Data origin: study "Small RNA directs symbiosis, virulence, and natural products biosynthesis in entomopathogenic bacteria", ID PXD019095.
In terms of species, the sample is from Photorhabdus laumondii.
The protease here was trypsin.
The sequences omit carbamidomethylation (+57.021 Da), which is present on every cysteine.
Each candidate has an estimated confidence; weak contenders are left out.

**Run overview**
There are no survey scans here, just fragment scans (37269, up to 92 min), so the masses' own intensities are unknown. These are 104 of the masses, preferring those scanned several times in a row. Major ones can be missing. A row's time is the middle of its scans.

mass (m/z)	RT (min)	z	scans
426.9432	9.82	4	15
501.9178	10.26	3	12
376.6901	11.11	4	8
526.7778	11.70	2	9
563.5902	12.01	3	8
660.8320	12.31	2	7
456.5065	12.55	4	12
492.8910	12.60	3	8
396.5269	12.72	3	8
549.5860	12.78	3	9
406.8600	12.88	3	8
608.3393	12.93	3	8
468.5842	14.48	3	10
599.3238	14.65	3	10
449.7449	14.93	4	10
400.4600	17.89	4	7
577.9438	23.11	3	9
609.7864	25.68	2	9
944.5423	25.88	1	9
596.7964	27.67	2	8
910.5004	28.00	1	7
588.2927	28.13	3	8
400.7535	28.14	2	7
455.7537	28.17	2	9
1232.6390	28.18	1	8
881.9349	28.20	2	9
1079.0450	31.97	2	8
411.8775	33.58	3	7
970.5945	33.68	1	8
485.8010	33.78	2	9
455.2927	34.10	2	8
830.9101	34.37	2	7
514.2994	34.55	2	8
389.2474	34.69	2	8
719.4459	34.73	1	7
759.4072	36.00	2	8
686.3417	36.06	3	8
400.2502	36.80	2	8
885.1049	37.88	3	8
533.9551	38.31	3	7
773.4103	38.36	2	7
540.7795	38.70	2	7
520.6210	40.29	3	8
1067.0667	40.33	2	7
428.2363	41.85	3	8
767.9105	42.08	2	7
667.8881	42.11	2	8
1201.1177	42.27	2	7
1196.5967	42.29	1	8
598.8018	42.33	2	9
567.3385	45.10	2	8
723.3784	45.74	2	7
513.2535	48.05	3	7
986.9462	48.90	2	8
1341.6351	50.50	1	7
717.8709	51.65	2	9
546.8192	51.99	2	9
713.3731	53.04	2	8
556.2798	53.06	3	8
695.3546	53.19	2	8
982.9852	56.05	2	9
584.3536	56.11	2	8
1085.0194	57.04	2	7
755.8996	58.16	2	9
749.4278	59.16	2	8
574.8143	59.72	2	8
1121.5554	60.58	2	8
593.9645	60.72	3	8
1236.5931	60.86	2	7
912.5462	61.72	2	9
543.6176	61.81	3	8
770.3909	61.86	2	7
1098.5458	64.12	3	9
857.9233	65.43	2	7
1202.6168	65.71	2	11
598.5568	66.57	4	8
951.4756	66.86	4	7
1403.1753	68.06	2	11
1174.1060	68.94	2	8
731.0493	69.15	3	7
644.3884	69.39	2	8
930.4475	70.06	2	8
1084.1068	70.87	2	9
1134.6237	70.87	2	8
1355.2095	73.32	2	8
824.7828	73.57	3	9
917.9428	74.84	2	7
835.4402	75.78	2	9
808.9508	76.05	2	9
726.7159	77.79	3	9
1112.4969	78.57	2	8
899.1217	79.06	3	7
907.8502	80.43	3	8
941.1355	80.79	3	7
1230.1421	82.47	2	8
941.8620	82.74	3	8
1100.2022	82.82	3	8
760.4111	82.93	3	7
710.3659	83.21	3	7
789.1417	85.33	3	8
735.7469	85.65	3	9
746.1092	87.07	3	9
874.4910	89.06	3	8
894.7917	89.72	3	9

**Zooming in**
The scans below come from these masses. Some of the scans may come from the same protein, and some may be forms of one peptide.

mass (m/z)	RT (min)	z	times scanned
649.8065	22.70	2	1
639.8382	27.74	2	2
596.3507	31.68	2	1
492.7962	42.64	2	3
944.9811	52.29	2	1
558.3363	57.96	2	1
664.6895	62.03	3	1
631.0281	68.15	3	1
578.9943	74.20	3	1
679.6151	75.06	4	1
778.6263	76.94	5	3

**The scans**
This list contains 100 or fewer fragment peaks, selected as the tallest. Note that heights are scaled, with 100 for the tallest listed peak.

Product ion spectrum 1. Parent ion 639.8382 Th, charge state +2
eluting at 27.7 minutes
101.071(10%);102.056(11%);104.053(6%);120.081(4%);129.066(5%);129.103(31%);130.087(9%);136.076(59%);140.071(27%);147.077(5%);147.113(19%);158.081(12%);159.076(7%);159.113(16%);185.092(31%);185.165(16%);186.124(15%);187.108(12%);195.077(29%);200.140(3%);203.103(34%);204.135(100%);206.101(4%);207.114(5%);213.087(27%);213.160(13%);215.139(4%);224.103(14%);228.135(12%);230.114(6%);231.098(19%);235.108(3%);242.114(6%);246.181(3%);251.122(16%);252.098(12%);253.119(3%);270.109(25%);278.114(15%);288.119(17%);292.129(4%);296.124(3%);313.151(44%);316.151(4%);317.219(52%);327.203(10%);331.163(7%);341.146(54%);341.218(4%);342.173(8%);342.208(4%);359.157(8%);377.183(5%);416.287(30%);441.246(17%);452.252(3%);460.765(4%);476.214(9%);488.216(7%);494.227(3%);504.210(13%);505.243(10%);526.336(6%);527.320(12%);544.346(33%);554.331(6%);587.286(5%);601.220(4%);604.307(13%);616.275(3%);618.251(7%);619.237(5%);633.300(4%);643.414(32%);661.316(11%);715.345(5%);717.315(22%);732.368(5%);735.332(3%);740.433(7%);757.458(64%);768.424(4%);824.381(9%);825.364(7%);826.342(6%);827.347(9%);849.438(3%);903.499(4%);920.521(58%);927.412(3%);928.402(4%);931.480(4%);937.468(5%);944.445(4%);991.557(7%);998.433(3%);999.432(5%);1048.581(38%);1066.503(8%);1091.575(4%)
Shortlist:
- ETGAYNVQVIGK	near certain
Source protein: Ribosome assembly RNA-binding protein YhbY (yhbY, A0A6L9JPY5)
Fragment annotation:
m/z 101.071: Q immonium
m/z 102.056: a1
m/z 129.066: int GA
m/z 129.103: y1-H2O
m/z 130.087: y1-NH3
m/z 136.076: Y immonium
m/z 147.113: y1
m/z 159.076: int TG
m/z 186.124: y2-H2O
m/z 187.108: y2-NH3
m/z 200.140: int VQ-CO
m/z 203.103: a2
m/z 204.135: y2
m/z 207.114: int AY-CO
m/z 213.087: b2-H2O
m/z 228.135: int VQ
m/z 230.114: int TGA
m/z 231.098: b2
m/z 235.108: int AY
m/z 270.109: b3-H2O
m/z 278.114: int YN
m/z 288.119: b3
m/z 292.129: int GAY
m/z 317.219: y3
m/z 327.203: int VQV
m/z 331.163: a4
m/z 341.146: b4-H2O
m/z 341.218: int QVI
m/z 342.173: int NVQ
m/z 359.157: b4
m/z 377.183: int YNV
m/z 416.287: y4
m/z 441.246: int NVQV
m/z 452.252: y8-NH3++
m/z 460.765: y8++
m/z 504.210: b5-H2O
m/z 505.243: int YNVQ
m/z 527.320: y5-NH3
m/z 544.346: y5
m/z 618.251: b6-H2O
m/z 619.237: b6-NH3
m/z 643.414: y6
m/z 717.315: b7-H2O
m/z 735.332: b7
m/z 740.433: y7-NH3
m/z 757.458: y7
m/z 903.499: y8-NH3
m/z 920.521: y8
m/z 944.445: b9-H2O
m/z 991.557: y9
m/z 1048.581: y10
Probably co-isolated: IVEIYGPESSGK, 2+, precursor 639.83. Ions: b2 213.160, b3 342.208, y7 661.316, y8 824.381, y9 937.468, y10 1066.503

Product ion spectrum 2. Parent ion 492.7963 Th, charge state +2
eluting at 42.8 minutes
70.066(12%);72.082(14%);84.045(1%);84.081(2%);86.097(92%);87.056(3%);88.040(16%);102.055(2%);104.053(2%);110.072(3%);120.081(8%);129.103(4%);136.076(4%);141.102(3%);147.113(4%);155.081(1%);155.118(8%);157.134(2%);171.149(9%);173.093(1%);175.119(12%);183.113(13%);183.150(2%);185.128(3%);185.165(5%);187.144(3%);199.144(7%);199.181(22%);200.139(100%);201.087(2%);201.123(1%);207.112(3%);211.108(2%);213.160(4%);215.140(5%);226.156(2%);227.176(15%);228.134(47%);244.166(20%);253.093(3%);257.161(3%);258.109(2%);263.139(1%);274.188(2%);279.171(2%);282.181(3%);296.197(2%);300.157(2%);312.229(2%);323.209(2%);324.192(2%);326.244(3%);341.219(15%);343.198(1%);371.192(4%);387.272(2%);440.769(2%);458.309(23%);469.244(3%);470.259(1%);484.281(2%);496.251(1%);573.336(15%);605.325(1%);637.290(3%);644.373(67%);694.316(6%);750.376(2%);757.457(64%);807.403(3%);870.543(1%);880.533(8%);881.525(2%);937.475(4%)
Shortlist:
- NLIADAIVR	near certain
Source protein: Ribosome assembly RNA-binding protein YhbY (yhbY, A0A6L9JPY5)
Fragment annotation:
m/z 72.082: V immonium
m/z 86.097: L/I immonium
m/z 87.056: a1
m/z 88.040: D immonium
m/z 157.134: int IA-CO
m/z 175.119: y1
m/z 185.128: int IA
m/z 185.165: int IV-CO
m/z 199.181: int LI-CO
m/z 200.139: a2
m/z 211.108: b2-NH3
m/z 213.160: int IV
m/z 227.176: int LI
m/z 228.134: b2
m/z 257.161: y2-NH3
m/z 258.109: int ADA
m/z 274.188: y2
m/z 300.157: int IAD
m/z 323.209: b3-H2O
m/z 324.192: b3-NH3
m/z 341.219: b3
m/z 371.192: int IADA
m/z 387.272: y3
m/z 458.309: y4
m/z 484.281: prec-NH3++
m/z 573.336: y5
m/z 644.373: y6
m/z 757.457: y7
m/z 870.543: y8

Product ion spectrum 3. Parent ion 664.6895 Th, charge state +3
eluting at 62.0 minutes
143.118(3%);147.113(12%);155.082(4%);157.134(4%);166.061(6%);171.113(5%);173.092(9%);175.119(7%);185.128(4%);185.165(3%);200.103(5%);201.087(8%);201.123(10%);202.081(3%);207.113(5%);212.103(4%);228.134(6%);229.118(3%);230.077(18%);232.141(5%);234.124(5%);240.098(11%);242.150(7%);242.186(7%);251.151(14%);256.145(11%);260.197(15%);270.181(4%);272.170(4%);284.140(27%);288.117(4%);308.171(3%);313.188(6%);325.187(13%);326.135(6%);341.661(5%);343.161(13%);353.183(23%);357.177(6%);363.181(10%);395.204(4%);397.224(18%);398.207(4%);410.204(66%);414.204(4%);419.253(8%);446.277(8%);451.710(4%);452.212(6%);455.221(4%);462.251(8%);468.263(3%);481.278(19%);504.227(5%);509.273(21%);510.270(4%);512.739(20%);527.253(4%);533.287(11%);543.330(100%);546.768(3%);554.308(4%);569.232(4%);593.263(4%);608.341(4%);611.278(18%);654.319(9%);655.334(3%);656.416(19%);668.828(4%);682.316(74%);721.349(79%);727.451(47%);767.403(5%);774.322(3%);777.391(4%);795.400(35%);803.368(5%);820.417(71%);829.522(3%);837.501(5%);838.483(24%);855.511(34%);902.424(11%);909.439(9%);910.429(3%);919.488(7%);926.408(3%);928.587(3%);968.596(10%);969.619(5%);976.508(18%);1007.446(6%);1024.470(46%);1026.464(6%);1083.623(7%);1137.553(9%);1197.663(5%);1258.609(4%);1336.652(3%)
Shortlist:
- IHGSSEALNDLQALPWLK	near certain
Source protein: Photorhabdus luminescens subsp. laumondii TTO1 complete genome segment 7/17 (plu1796, Q7N5Y3)
Fragment annotation:
m/z 147.113: y1
m/z 157.134: int AL-CO
m/z 173.092: int EA-CO
m/z 185.128: int AL
m/z 200.103: int QA
m/z 201.087: int EA
m/z 201.123: int DL-CO
m/z 202.081: int ND-CO
m/z 228.134: int LN
m/z 229.118: int DL
m/z 230.077: int ND
m/z 242.150: int LQ
m/z 242.186: y2-H2O
m/z 251.151: b2
m/z 256.145: int PW-CO
m/z 260.197: y2
m/z 272.170: y4++
m/z 284.140: int PW
m/z 288.117: int SEA
m/z 308.171: b3
m/z 313.188: int LQA
m/z 341.661: b7++
m/z 343.161: int LND
m/z 357.177: int DLQ
m/z 395.204: b4
m/z 397.224: int LPW
m/z 398.207: b8++
m/z 414.204: int ALND
m/z 446.277: y3
m/z 455.221: b9++
m/z 468.263: int ALPW
m/z 504.227: b10-NH3++
m/z 512.739: b10++
m/z 543.330: y4
m/z 593.263: b6-H2O
m/z 611.278: b6
m/z 654.319: a7
m/z 655.334: a7 M+1
m/z 656.416: y5
m/z 668.828: b13++
m/z 682.316: b7
m/z 727.451: y6
m/z 767.403: a8
m/z 777.391: b8-H2O
m/z 795.400: b8
m/z 838.483: y7-NH3
m/z 855.511: y7
m/z 909.439: b9
m/z 910.429: b9 M+1
m/z 968.596: y8
m/z 1007.446: b10-NH3
m/z 1024.470: b10
m/z 1083.623: y9
m/z 1137.553: b11
m/z 1197.663: y10
m/z 1336.652: b13

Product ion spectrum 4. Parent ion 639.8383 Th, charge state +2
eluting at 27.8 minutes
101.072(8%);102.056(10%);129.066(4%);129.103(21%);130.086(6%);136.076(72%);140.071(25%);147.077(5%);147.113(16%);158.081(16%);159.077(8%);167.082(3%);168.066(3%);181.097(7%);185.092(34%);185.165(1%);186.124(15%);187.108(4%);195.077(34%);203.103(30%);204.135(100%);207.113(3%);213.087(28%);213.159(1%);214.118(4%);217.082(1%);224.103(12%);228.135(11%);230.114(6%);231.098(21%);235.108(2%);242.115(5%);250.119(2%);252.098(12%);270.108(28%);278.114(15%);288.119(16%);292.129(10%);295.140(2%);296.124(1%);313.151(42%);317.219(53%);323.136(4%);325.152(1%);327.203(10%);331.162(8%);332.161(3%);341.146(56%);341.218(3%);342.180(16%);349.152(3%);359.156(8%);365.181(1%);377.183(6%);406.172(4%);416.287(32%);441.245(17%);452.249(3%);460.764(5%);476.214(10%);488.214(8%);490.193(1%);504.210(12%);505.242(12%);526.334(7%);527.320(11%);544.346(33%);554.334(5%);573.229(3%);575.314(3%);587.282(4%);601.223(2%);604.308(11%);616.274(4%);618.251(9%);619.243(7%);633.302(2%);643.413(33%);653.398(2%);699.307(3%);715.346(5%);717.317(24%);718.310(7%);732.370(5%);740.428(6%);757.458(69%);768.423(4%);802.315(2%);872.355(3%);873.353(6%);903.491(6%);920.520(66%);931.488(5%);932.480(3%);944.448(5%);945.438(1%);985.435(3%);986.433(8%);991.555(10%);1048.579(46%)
The same precursor as scan 1 and at about the same time. The peaks in common include scan 1's y4, y5, y6, y7, y8, y8++, y9 and y10.
Shortlist:
- ETGAYNVQVIGK	near certain
Source protein: Ribosome assembly RNA-binding protein YhbY (yhbY, A0A6L9JPY5)
Fragment annotation:
m/z 101.072: Q immonium
m/z 102.056: a1
m/z 129.066: int GA
m/z 129.103: y1-H2O
m/z 130.086: y1-NH3
m/z 136.076: Y immonium
m/z 147.113: y1
m/z 159.077: int TG
m/z 185.165: int VI-CO
m/z 186.124: y2-H2O
m/z 187.108: y2-NH3
m/z 203.103: a2
m/z 204.135: y2
m/z 207.113: int AY-CO
m/z 213.087: b2-H2O
m/z 213.159: int VI
m/z 214.118: int NV
m/z 228.135: int VQ
m/z 230.114: int TGA
m/z 231.098: b2
m/z 235.108: int AY
m/z 250.119: int YN-CO
m/z 270.108: b3-H2O
m/z 278.114: int YN
m/z 288.119: b3
m/z 292.129: int GAY
m/z 317.219: y3
m/z 327.203: int VQV
m/z 331.162: a4
m/z 332.161: a4 M+1
m/z 341.146: b4-H2O
m/z 341.218: int QVI
m/z 342.180: int NVQ
m/z 349.152: int AYN
m/z 359.156: b4
m/z 377.183: int YNV
m/z 406.172: int GAYN
m/z 416.287: y4
m/z 441.245: int NVQV
m/z 452.249: y8-NH3++
m/z 460.764: y8++
m/z 504.210: b5-H2O
m/z 505.242: int YNVQ
m/z 527.320: y5-NH3
m/z 544.346: y5
m/z 575.314: y11++
m/z 618.251: b6-H2O
m/z 619.243: b6-NH3
m/z 643.413: y6
m/z 717.317: b7-H2O
m/z 718.310: b7-NH3
m/z 740.428: y7-NH3
m/z 757.458: y7
m/z 903.491: y8-NH3
m/z 920.520: y8
m/z 944.448: b9-H2O
m/z 945.438: b9-NH3
m/z 991.555: y9
m/z 1048.579: y10

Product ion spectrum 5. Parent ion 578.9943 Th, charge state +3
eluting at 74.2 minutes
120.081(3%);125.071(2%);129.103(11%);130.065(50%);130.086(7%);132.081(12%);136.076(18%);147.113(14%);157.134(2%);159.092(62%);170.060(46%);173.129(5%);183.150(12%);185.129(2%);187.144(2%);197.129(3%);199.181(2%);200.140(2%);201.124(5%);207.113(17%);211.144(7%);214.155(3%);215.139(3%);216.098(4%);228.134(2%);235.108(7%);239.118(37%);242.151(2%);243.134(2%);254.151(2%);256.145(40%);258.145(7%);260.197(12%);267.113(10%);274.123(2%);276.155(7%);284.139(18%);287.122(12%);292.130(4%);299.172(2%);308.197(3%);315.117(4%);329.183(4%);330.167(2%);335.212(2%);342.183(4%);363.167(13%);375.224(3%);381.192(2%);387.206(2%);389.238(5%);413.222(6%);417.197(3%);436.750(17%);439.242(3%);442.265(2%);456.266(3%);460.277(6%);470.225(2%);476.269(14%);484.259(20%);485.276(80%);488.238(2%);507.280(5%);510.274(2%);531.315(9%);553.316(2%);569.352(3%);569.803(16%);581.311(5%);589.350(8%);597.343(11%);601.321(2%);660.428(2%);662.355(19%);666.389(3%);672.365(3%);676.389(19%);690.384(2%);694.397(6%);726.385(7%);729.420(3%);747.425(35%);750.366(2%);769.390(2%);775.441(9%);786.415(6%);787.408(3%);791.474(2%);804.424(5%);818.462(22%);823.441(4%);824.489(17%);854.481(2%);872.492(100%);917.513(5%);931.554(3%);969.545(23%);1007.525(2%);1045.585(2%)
Shortlist:
- AYQILTNLAASITDLK	near certain
Source protein: Plasmid stabilization protein (GPY51_06205, A0A6L9JPX9)
Fragment annotation:
m/z 129.103: y1-H2O
m/z 130.086: y1-NH3
m/z 136.076: Y immonium
m/z 147.113: y1
m/z 207.113: a2
m/z 235.108: b2
m/z 260.197: y2
m/z 299.172: int NLA
m/z 329.183: int LTN
m/z 330.167: int ITD
m/z 363.167: b3
m/z 375.224: y3
m/z 417.197: int SITD
m/z 442.265: int ILTN
m/z 676.389: y6
m/z 690.384: b6
m/z 729.420: y7-H2O
m/z 747.425: y7
m/z 786.415: b7-H2O
m/z 787.408: b7-H2O M+1
m/z 804.424: b7
m/z 818.462: y8
m/z 917.513: b8
m/z 931.554: y9
m/z 1045.585: y10

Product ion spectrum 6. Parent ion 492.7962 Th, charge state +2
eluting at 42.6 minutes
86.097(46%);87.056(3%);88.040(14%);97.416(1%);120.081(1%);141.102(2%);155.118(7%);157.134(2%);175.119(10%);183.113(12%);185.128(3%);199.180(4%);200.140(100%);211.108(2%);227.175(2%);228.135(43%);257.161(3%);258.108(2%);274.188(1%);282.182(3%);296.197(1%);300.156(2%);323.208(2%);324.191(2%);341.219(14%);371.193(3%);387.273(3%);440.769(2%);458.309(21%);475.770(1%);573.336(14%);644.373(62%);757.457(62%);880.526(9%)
The same precursor as scan 2 and at about the same time. Recurring here: scan 2's b3, y1, y2, y3, y4, y5, y6 and y7.
Shortlist:
- NLIADAIVR	near certain
Source protein: Ribosome assembly RNA-binding protein YhbY (yhbY, A0A6L9JPY5)
Fragment annotation:
m/z 86.097: L/I immonium
m/z 87.056: a1
m/z 88.040: D immonium
m/z 157.134: int IA-CO
m/z 175.119: y1
m/z 185.128: int IA
m/z 199.180: int LI-CO
m/z 200.140: a2
m/z 211.108: b2-NH3
m/z 227.175: int LI
m/z 228.135: b2
m/z 257.161: y2-NH3
m/z 258.108: int ADA
m/z 274.188: y2
m/z 300.156: int IAD
m/z 323.208: b3-H2O
m/z 324.191: b3-NH3
m/z 341.219: b3
m/z 371.193: int IADA
m/z 387.273: y3
m/z 458.309: y4
m/z 573.336: y5
m/z 644.373: y6
m/z 757.457: y7

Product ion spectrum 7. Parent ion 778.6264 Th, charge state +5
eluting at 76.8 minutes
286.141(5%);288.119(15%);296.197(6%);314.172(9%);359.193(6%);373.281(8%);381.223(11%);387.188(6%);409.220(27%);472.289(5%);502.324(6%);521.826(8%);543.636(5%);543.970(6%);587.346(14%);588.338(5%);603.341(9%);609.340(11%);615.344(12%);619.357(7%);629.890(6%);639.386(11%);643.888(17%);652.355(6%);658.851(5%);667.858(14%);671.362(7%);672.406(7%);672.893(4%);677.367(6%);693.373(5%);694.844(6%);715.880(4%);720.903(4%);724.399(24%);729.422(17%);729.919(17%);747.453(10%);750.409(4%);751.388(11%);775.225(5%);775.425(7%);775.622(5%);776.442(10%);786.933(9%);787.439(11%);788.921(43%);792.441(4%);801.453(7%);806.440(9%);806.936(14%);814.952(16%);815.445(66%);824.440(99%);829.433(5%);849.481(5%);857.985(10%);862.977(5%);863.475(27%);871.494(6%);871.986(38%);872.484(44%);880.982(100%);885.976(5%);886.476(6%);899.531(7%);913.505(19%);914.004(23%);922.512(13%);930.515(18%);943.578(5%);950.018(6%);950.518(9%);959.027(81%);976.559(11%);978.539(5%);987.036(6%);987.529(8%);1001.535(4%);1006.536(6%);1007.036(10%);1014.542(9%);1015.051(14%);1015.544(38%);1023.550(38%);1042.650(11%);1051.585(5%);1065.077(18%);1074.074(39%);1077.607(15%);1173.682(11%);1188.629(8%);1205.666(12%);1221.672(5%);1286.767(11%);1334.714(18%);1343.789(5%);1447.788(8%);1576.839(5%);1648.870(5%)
Shortlist:
- SLAHPLKPVVMIGNN(deam)GLTEGVLAEIEQTLSHHELIK	likely
- SLAHPLKPVVMIGN(deam)NGLTEGVLAEIEQTLSHHELIK	long shot
Source protein: Ribosome assembly RNA-binding protein YhbY (yhbY, A0A6L9JPY5)
Fragment annotation (top candidate):
m/z 286.141: int N(deam)GL
m/z 288.119: int TEG
m/z 296.197: int PVV
m/z 314.172: int LAE
m/z 373.281: y3
m/z 381.223: a4
m/z 387.188: int N(deam)GLT
m/z 409.220: b4
m/z 472.289: b9++
m/z 502.324: y4
m/z 521.826: b10++
m/z 543.970: b16+++
m/z 587.346: b11++
m/z 603.341: y10++
m/z 615.344: b18+++
m/z 619.357: b6
m/z 639.386: y5
m/z 643.888: b12++
m/z 658.851: y11-H2O++
m/z 667.858: y11++
m/z 672.406: b13++
m/z 677.367: b20+++
m/z 715.880: y12-NH3++
m/z 720.903: b14-NH3++
m/z 724.399: y12++
m/z 729.422: b14++
m/z 729.919: b14++ M+1
m/z 747.453: b7
m/z 775.225: prec-NH3^5
m/z 775.425: prec-NH3^5 M+1
m/z 775.622: prec-NH3^5 M+2
m/z 776.442: y6
m/z 786.933: b15++
m/z 787.439: b15++ M+1
m/z 788.921: y13++
m/z 806.440: b16-H2O++
m/z 806.936: b16-NH3++
m/z 815.445: b16++
m/z 824.440: y14++
m/z 862.977: b17-H2O++
m/z 863.475: y7
m/z 871.986: b17++
m/z 872.484: b17++ M+1
m/z 880.982: y15++
m/z 913.505: b18-H2O++
m/z 914.004: b18-NH3++
m/z 922.512: b18++
m/z 930.515: y16++
m/z 943.578: b9
m/z 950.018: y17-H2O++
m/z 950.518: y17-NH3++
m/z 959.027: y17++
m/z 976.559: y8
m/z 987.036: b19++
m/z 987.529: b19++ M+1
m/z 1006.536: b20-H2O++
m/z 1007.036: b20-NH3++
m/z 1014.542: y18-H2O++
m/z 1015.051: y18-H2O++ M+1
m/z 1015.544: b20++
m/z 1023.550: y18++
m/z 1042.650: b10
m/z 1065.077: b21++
m/z 1074.074: y19++
m/z 1077.607: y9
m/z 1173.682: b11
m/z 1188.629: y10-NH3
m/z 1205.666: y10
m/z 1221.672: b24++
m/z 1286.767: b12
m/z 1334.714: y11
m/z 1343.789: b13
m/z 1447.788: y12
m/z 1576.839: y13

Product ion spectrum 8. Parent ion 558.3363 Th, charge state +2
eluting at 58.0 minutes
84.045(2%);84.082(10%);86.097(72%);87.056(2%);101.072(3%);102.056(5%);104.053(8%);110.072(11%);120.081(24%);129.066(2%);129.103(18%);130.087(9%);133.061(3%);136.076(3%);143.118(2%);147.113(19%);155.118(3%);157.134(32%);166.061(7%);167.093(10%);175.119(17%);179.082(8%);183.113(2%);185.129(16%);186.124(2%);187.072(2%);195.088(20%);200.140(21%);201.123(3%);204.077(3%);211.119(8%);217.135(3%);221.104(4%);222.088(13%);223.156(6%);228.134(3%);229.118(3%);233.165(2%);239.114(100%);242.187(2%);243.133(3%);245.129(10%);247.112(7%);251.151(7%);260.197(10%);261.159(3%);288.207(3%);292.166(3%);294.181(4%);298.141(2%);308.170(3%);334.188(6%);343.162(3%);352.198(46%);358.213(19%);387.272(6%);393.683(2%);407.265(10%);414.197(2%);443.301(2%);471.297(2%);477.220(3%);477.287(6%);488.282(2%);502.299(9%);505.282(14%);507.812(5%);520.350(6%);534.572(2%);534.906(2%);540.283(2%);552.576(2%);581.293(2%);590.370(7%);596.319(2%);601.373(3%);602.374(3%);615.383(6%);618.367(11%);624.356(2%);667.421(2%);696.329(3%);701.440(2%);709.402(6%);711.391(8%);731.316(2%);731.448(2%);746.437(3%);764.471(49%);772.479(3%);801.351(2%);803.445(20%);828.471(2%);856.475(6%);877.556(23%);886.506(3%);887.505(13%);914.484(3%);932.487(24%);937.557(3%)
Shortlist:
- THLPFLFLK	near certain
Source protein: Photorhabdus luminescens subsp. laumondii TTO1 complete genome segment 7/17 (plu1796, Q7N5Y3)
Fragment annotation:
m/z 84.082: K-NH3 immonium
m/z 86.097: L/I immonium
m/z 110.072: H immonium
m/z 120.081: F immonium
m/z 129.103: y1-H2O
m/z 130.087: y1-NH3
m/z 147.113: y1
m/z 211.119: a2
m/z 217.135: int PF-CO
m/z 221.104: b2-H2O
m/z 223.156: int HL-CO
m/z 233.165: int FL-CO
m/z 239.114: b2
m/z 242.187: y2-H2O
m/z 245.129: int PF
m/z 251.151: int HL
m/z 260.197: y2
m/z 261.159: int FL
m/z 334.188: b3-H2O
m/z 352.198: b3
m/z 358.213: int LPF
m/z 407.265: y3
m/z 471.297: int LPFL
m/z 505.282: int PFLF
m/z 507.812: y8++
m/z 520.350: y4
m/z 596.319: b5
m/z 618.367: int PFLFL
m/z 667.421: y5
m/z 709.402: b6
m/z 764.471: y6
m/z 828.471: a7
m/z 856.475: b7
m/z 877.556: y7
Probably co-isolated: ALEGMLDVLR, 2+, precursor 558.81. Ions: y1 175.119, b2 185.129, y2 288.207, y3 387.272, y4 502.299, y5 615.383, y7 803.445, y8 932.487

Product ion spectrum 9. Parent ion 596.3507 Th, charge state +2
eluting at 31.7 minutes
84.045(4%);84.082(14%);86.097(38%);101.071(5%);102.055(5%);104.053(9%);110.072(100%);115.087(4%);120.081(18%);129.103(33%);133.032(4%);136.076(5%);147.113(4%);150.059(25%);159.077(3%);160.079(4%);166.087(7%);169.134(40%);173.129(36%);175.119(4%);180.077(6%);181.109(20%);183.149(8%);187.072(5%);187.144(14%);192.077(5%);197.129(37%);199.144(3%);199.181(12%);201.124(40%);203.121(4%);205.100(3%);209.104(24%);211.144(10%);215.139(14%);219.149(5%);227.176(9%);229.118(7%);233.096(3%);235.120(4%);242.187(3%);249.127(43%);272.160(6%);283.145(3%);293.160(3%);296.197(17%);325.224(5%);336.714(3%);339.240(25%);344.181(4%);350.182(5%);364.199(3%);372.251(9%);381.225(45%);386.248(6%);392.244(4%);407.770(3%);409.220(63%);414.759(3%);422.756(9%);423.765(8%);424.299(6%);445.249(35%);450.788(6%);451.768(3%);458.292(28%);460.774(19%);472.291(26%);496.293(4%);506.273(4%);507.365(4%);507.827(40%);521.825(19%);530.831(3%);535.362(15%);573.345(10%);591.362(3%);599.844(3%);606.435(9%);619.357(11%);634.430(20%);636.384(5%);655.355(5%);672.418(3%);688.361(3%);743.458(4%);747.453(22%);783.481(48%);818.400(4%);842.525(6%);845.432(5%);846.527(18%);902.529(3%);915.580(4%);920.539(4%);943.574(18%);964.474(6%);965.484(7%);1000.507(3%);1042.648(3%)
Shortlist:
- SLAHPLKPVVM	near certain
Source protein: Ribosome assembly RNA-binding protein YhbY (yhbY, A0A6L9JPY5)
Fragment annotation:
m/z 84.082: K-NH3 immonium
m/z 86.097: L/I immonium
m/z 104.053: M immonium
m/z 110.072: H immonium
m/z 150.059: y1
m/z 169.134: int PV-CO
m/z 173.129: a2
m/z 181.109: int AH-CO
m/z 183.149: int PL-CO
m/z 197.129: int PV
m/z 199.144: int VV
m/z 201.124: b2
m/z 209.104: int AH
m/z 211.144: int PL
m/z 235.120: int HP
m/z 242.187: int LK
m/z 249.127: y2
m/z 272.160: b3
m/z 296.197: int PVV
m/z 325.224: int KPV
m/z 339.240: int PLK
m/z 381.225: a4
m/z 392.244: y7++
m/z 409.220: b4
m/z 422.756: b8++
m/z 424.299: int KPVV
m/z 445.249: y4
m/z 460.774: y8++
m/z 472.291: b9++
m/z 496.293: y9++
m/z 506.273: b5
m/z 521.825: b10++
m/z 535.362: int PLKPV
m/z 573.345: y5
m/z 591.362: a6
m/z 619.357: b6
m/z 634.430: int PLKPVV
m/z 747.453: b7
m/z 783.481: y7
m/z 915.580: a9
m/z 920.539: y8
m/z 943.574: b9
m/z 1042.648: b10

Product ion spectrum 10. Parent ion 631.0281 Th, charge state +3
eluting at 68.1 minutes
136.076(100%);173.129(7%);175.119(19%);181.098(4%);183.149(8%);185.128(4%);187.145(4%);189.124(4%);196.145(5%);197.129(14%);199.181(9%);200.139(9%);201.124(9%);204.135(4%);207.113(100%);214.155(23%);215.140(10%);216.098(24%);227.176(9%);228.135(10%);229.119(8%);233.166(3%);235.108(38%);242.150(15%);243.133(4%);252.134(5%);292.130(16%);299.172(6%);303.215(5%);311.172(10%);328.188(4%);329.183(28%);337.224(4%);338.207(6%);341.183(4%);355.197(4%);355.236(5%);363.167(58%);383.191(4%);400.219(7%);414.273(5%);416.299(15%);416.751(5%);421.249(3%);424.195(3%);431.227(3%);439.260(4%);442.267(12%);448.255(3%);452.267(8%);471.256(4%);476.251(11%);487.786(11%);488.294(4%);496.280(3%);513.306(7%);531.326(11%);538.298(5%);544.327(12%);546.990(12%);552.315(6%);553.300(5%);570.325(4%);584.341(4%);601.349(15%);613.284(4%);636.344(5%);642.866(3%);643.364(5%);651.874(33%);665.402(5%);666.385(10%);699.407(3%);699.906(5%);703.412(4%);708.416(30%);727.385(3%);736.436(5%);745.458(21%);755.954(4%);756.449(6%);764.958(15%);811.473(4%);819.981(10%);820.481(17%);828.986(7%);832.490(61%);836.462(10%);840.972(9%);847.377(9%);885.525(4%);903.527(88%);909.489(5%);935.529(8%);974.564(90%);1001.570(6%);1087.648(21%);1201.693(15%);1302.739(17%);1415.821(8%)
Compared with scan 5, this peptide measures about 156.10 Da heavier. The peaks in common include that scan's b2 and b3. Moved by the same mass: scan 5's y1 to 303.215 (y2 here), y2 to 416.299 (y3 here), y3 to 531.326 (y4 here), y6 to 832.490 (y7 here), y7 to 903.527 (y8 here).
Shortlist:
- AYQILTNLAASITDLKR	near certain
Source protein: Plasmid stabilization protein (GPY51_06205, A0A6L9JPX9)
Fragment annotation:
m/z 136.076: Y immonium
m/z 173.129: int SI-CO
m/z 175.119: y1
m/z 185.128: int LA
m/z 187.145: int LT-CO
m/z 197.129: int LT-H2O
m/z 199.181: int IL-CO
m/z 200.139: y3-NH3++
m/z 201.124: int SI
m/z 207.113: a2
m/z 214.155: int QI-CO
m/z 215.140: int LT
m/z 216.098: int TN
m/z 227.176: int IL
m/z 228.135: int NL
m/z 229.119: int DL
m/z 235.108: b2
m/z 242.150: int QI
m/z 292.130: int YQ
m/z 299.172: int NLA
m/z 303.215: y2
m/z 311.172: int LTN-H2O
m/z 329.183: int LTN
m/z 355.236: int QIL
m/z 363.167: b3
m/z 400.219: int TNLA
m/z 416.299: y3
m/z 416.751: y7++
m/z 442.267: int ILTN
m/z 448.255: a4
m/z 452.267: y8++
m/z 476.251: b4
m/z 487.786: y9++
m/z 488.294: y9++ M+1
m/z 531.326: y4
m/z 544.327: y10++
m/z 601.349: y11++
m/z 642.866: y12-H2O++
m/z 643.364: y12-NH3++
m/z 651.874: y12++
m/z 699.407: y13-H2O++
m/z 699.906: y13-NH3++
m/z 708.416: y13++
m/z 745.458: y6
m/z 755.954: y14-H2O++
m/z 756.449: y14-NH3++
m/z 764.958: y14++
m/z 819.981: y15-H2O++
m/z 820.481: y15-NH3++
m/z 828.986: y15++
m/z 832.490: y7
m/z 885.525: y8-H2O
m/z 903.527: y8
m/z 974.564: y9
m/z 1087.648: y10
m/z 1201.693: y11
m/z 1302.739: y12
m/z 1415.821: y13

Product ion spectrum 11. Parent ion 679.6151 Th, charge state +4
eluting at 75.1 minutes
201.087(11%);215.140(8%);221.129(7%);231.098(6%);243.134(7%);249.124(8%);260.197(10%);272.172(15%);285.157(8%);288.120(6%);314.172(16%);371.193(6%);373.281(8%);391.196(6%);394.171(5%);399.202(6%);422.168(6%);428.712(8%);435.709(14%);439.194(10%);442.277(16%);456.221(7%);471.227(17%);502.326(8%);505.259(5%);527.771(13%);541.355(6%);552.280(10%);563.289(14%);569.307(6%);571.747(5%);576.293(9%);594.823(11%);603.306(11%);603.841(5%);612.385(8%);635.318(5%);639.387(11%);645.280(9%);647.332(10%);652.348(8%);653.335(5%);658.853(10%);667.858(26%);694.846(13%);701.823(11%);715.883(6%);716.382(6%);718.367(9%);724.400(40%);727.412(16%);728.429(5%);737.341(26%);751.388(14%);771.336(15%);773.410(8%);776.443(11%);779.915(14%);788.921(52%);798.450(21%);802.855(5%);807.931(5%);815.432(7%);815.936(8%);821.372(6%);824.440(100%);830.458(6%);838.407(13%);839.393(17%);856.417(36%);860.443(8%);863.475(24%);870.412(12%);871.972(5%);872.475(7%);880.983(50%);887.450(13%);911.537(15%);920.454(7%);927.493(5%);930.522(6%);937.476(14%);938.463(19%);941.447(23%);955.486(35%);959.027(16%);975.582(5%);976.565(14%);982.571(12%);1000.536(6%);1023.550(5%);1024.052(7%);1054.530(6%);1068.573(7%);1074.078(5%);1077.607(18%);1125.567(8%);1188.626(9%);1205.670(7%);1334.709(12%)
Shortlist:
- IGNNGLTEGVLAEIEQTLSHHELIK	near certain
Source protein: Ribosome assembly RNA-binding protein YhbY (yhbY, A0A6L9JPY5)
Fragment annotation:
m/z 201.087: int AE
m/z 215.140: int LT
m/z 231.098: int TE
m/z 243.134: int EI
m/z 260.197: y2
m/z 285.157: b3
m/z 288.120: int TEG
m/z 314.172: int LAE
m/z 371.193: int IEQ
m/z 373.281: y3
m/z 399.202: b4
m/z 439.194: b5-NH3
m/z 456.221: b5
m/z 502.326: y4
m/z 552.280: b6-NH3
m/z 569.307: b6
m/z 594.823: y10-NH3++
m/z 639.387: y5
m/z 652.348: b7-H2O
m/z 658.853: y11-H2O++
m/z 667.858: y11++
m/z 715.883: y12-NH3++
m/z 716.382: y19+++
m/z 724.400: y12++
m/z 776.443: y6
m/z 779.915: y13-H2O++
m/z 788.921: y13++
m/z 815.432: y14-H2O++
m/z 815.936: y14-H2O++ M+1
m/z 824.440: y14++
m/z 838.407: b9-H2O
m/z 839.393: b9-NH3
m/z 856.417: b9
m/z 863.475: y7
m/z 871.972: y15-H2O++
m/z 872.475: y15-NH3++
m/z 880.983: y15++
m/z 927.493: a10
m/z 930.522: y16++
m/z 937.476: b10-H2O
m/z 938.463: b10-NH3
m/z 955.486: b10
m/z 959.027: y17++
m/z 976.565: y8
m/z 1023.550: y18++
m/z 1024.052: y18++ M+1
m/z 1068.573: b11
m/z 1074.078: y19++
m/z 1077.607: y9
m/z 1205.670: y10
m/z 1334.709: y11

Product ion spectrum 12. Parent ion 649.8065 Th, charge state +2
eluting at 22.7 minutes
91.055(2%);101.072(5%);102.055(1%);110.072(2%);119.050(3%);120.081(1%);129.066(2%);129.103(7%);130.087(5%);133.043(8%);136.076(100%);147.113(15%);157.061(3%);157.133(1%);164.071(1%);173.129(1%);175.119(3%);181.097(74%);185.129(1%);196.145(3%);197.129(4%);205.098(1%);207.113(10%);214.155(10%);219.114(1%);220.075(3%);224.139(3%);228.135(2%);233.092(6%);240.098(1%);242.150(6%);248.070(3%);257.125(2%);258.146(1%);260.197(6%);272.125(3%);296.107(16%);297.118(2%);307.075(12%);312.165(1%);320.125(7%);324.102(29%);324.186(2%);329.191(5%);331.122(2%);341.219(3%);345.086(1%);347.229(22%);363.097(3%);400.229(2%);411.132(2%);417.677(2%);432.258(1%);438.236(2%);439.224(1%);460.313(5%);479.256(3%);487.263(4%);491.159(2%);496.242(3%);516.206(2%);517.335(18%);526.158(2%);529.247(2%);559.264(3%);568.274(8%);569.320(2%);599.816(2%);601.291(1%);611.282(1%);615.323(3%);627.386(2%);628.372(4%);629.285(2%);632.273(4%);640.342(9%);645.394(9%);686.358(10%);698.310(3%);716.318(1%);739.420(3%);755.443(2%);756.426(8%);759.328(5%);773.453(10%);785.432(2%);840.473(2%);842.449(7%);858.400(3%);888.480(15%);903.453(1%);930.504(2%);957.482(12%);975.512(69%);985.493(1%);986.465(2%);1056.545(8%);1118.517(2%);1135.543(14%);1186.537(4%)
Shortlist:
- YCSDQQGLSLK	near certain
Source protein: Uncharacterized protein (GPY51_12205, A0A6L9JK56)
Fragment annotation:
m/z 101.072: Q immonium
m/z 129.103: y1-H2O
m/z 130.087: y1-NH3
m/z 133.043: C(cam) immonium
m/z 136.076: Y immonium
m/z 147.113: y1
m/z 220.075: int CS-CO
m/z 248.070: int CS
m/z 257.125: int QQ
m/z 258.146: int GLS
m/z 260.197: y2
m/z 296.107: a2
m/z 324.102: b2
m/z 331.122: int SDQ
m/z 345.086: int CSD-H2O
m/z 347.229: y3
m/z 363.097: int CSD
m/z 411.132: b3
m/z 460.313: y4
m/z 479.256: y9-H2O++
m/z 491.159: int CSDQ
m/z 517.335: y5
m/z 526.158: b4
m/z 568.274: y10++
m/z 627.386: y6-H2O
m/z 628.372: y6-NH3
m/z 645.394: y6
m/z 755.443: y7-H2O
m/z 756.426: y7-NH3
m/z 773.453: y7
m/z 888.480: y8
m/z 975.512: y9
m/z 1118.517: y10-NH3
m/z 1135.543: y10

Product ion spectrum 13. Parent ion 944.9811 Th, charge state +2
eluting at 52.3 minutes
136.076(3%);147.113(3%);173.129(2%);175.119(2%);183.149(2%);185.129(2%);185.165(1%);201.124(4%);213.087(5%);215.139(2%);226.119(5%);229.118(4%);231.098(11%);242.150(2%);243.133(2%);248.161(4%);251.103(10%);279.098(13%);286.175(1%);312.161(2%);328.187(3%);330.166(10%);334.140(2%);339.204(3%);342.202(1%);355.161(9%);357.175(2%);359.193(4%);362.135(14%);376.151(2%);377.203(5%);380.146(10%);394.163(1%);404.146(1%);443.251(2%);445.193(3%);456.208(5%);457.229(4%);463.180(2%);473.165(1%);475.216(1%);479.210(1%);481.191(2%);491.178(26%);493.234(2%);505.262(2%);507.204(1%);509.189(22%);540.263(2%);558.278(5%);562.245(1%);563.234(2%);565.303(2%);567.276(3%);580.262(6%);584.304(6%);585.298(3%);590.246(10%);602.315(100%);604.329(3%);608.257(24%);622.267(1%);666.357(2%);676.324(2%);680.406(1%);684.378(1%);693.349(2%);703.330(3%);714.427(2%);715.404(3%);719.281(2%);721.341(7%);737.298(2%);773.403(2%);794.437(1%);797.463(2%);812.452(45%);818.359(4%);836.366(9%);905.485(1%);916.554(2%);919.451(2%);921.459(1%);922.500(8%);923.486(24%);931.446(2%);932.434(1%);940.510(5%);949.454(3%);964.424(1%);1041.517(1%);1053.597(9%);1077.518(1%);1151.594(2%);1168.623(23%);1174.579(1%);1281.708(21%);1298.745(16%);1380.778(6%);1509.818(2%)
Shortlist:
- DYTEVIDIQPIPQETK	near certain
Source protein: Photorhabdus luminescens subsp. laumondii TTO1 complete genome segment 7/17 (plu1796, Q7N5Y3)
Fragment annotation:
m/z 136.076: Y immonium
m/z 147.113: y1
m/z 201.124: int EV-CO
m/z 213.087: int TE-H2O
m/z 226.119: int QP
m/z 229.118: int EV
m/z 231.098: int TE
m/z 242.150: int IQ
m/z 248.161: y2
m/z 251.103: a2
m/z 279.098: b2
m/z 312.161: int TEV-H2O
m/z 328.187: int VID
m/z 330.166: int TEV
m/z 339.204: int IQP
m/z 342.202: int EVI
m/z 355.161: int PQE
m/z 357.175: int DIQ
m/z 359.193: y3-H2O
m/z 362.135: b3-H2O
m/z 376.151: int YTE-H2O
m/z 377.203: y3
m/z 380.146: b3
m/z 394.163: int YTE
m/z 443.251: int TEVI
m/z 456.208: int PQET
m/z 457.229: int EVID
m/z 481.191: a4
m/z 491.178: b4-H2O
m/z 493.234: int YTEV
m/z 505.262: y4
m/z 509.189: b4
m/z 565.303: int PIPQE
m/z 580.262: a5
m/z 584.304: y5-H2O
m/z 585.298: y5-H2O M+1
m/z 590.246: b5-H2O
m/z 602.315: y5
m/z 608.257: b5
m/z 693.349: a6
m/z 703.330: b6-H2O
m/z 715.404: y6
m/z 721.341: b6
m/z 794.437: y7-H2O
m/z 812.452: y7
m/z 818.359: b7-H2O
m/z 836.366: b7
m/z 921.459: a8
m/z 922.500: y8-H2O
m/z 923.486: y8-NH3
m/z 931.446: b8-H2O
m/z 932.434: b8-H2O M+1
m/z 940.510: y8
m/z 949.454: b8
m/z 1053.597: y9
m/z 1077.518: b9
m/z 1151.594: y10-NH3
m/z 1168.623: y10
m/z 1281.708: y11
m/z 1380.778: y12
m/z 1509.818: y13

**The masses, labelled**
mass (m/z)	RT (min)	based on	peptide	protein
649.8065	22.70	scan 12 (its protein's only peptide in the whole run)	YCSDQQGLSLK	Uncharacterized protein (A0A6L9JK56) (rests on one peptide)
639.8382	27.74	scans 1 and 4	ETGAYNVQVIGK	yhbY
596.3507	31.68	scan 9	SLAHPLKPVVM	yhbY
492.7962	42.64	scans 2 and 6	NLIADAIVR	yhbY
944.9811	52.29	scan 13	DYTEVIDIQPIPQETK	Photorhabdus luminescens subsp. laumondii TTO1 complete genome segment 7/17 (Q7N5Y3)
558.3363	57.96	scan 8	THLPFLFLK	Photorhabdus luminescens subsp. laumondii TTO1 complete genome segment 7/17 (Q7N5Y3)
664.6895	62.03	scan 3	IHGSSEALNDLQALPWLK	Photorhabdus luminescens subsp. laumondii TTO1 complete genome segment 7/17 (Q7N5Y3)
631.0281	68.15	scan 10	AYQILTNLAASITDLKR	Plasmid stabilization protein (A0A6L9JPX9)
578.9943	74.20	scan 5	AYQILTNLAASITDLK	Plasmid stabilization protein (A0A6L9JPX9)
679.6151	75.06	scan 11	IGNNGLTEGVLAEIEQTLSHHELIK	yhbY
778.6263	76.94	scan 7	SLAHPLKPVVMIGNN(deam)GLTEGVLAEIEQTLSHHELIK (site uncertain)	yhbY

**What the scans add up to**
- Scans 1, 2, 4, 6, 7, 9 and 11: 5 peptides of Ribosome assembly RNA-binding protein YhbY (yhbY, A0A6L9JPY5). These scans cover residues 13-48 and 60-80 of its 97 residues.
- Scans 3, 8 and 13: 3 peptides of Photorhabdus luminescens subsp. laumondii TTO1 complete genome segment 7/17 (plu1796, Q7N5Y3). These scans cover residues 57-74, 78-93 and 136-144 of its 184 residues.
- Scans 5 and 10: 2 peptides of Plasmid stabilization protein (GPY51_06205, A0A6L9JPX9). These scans cover residues 2-18 of its 83 residues.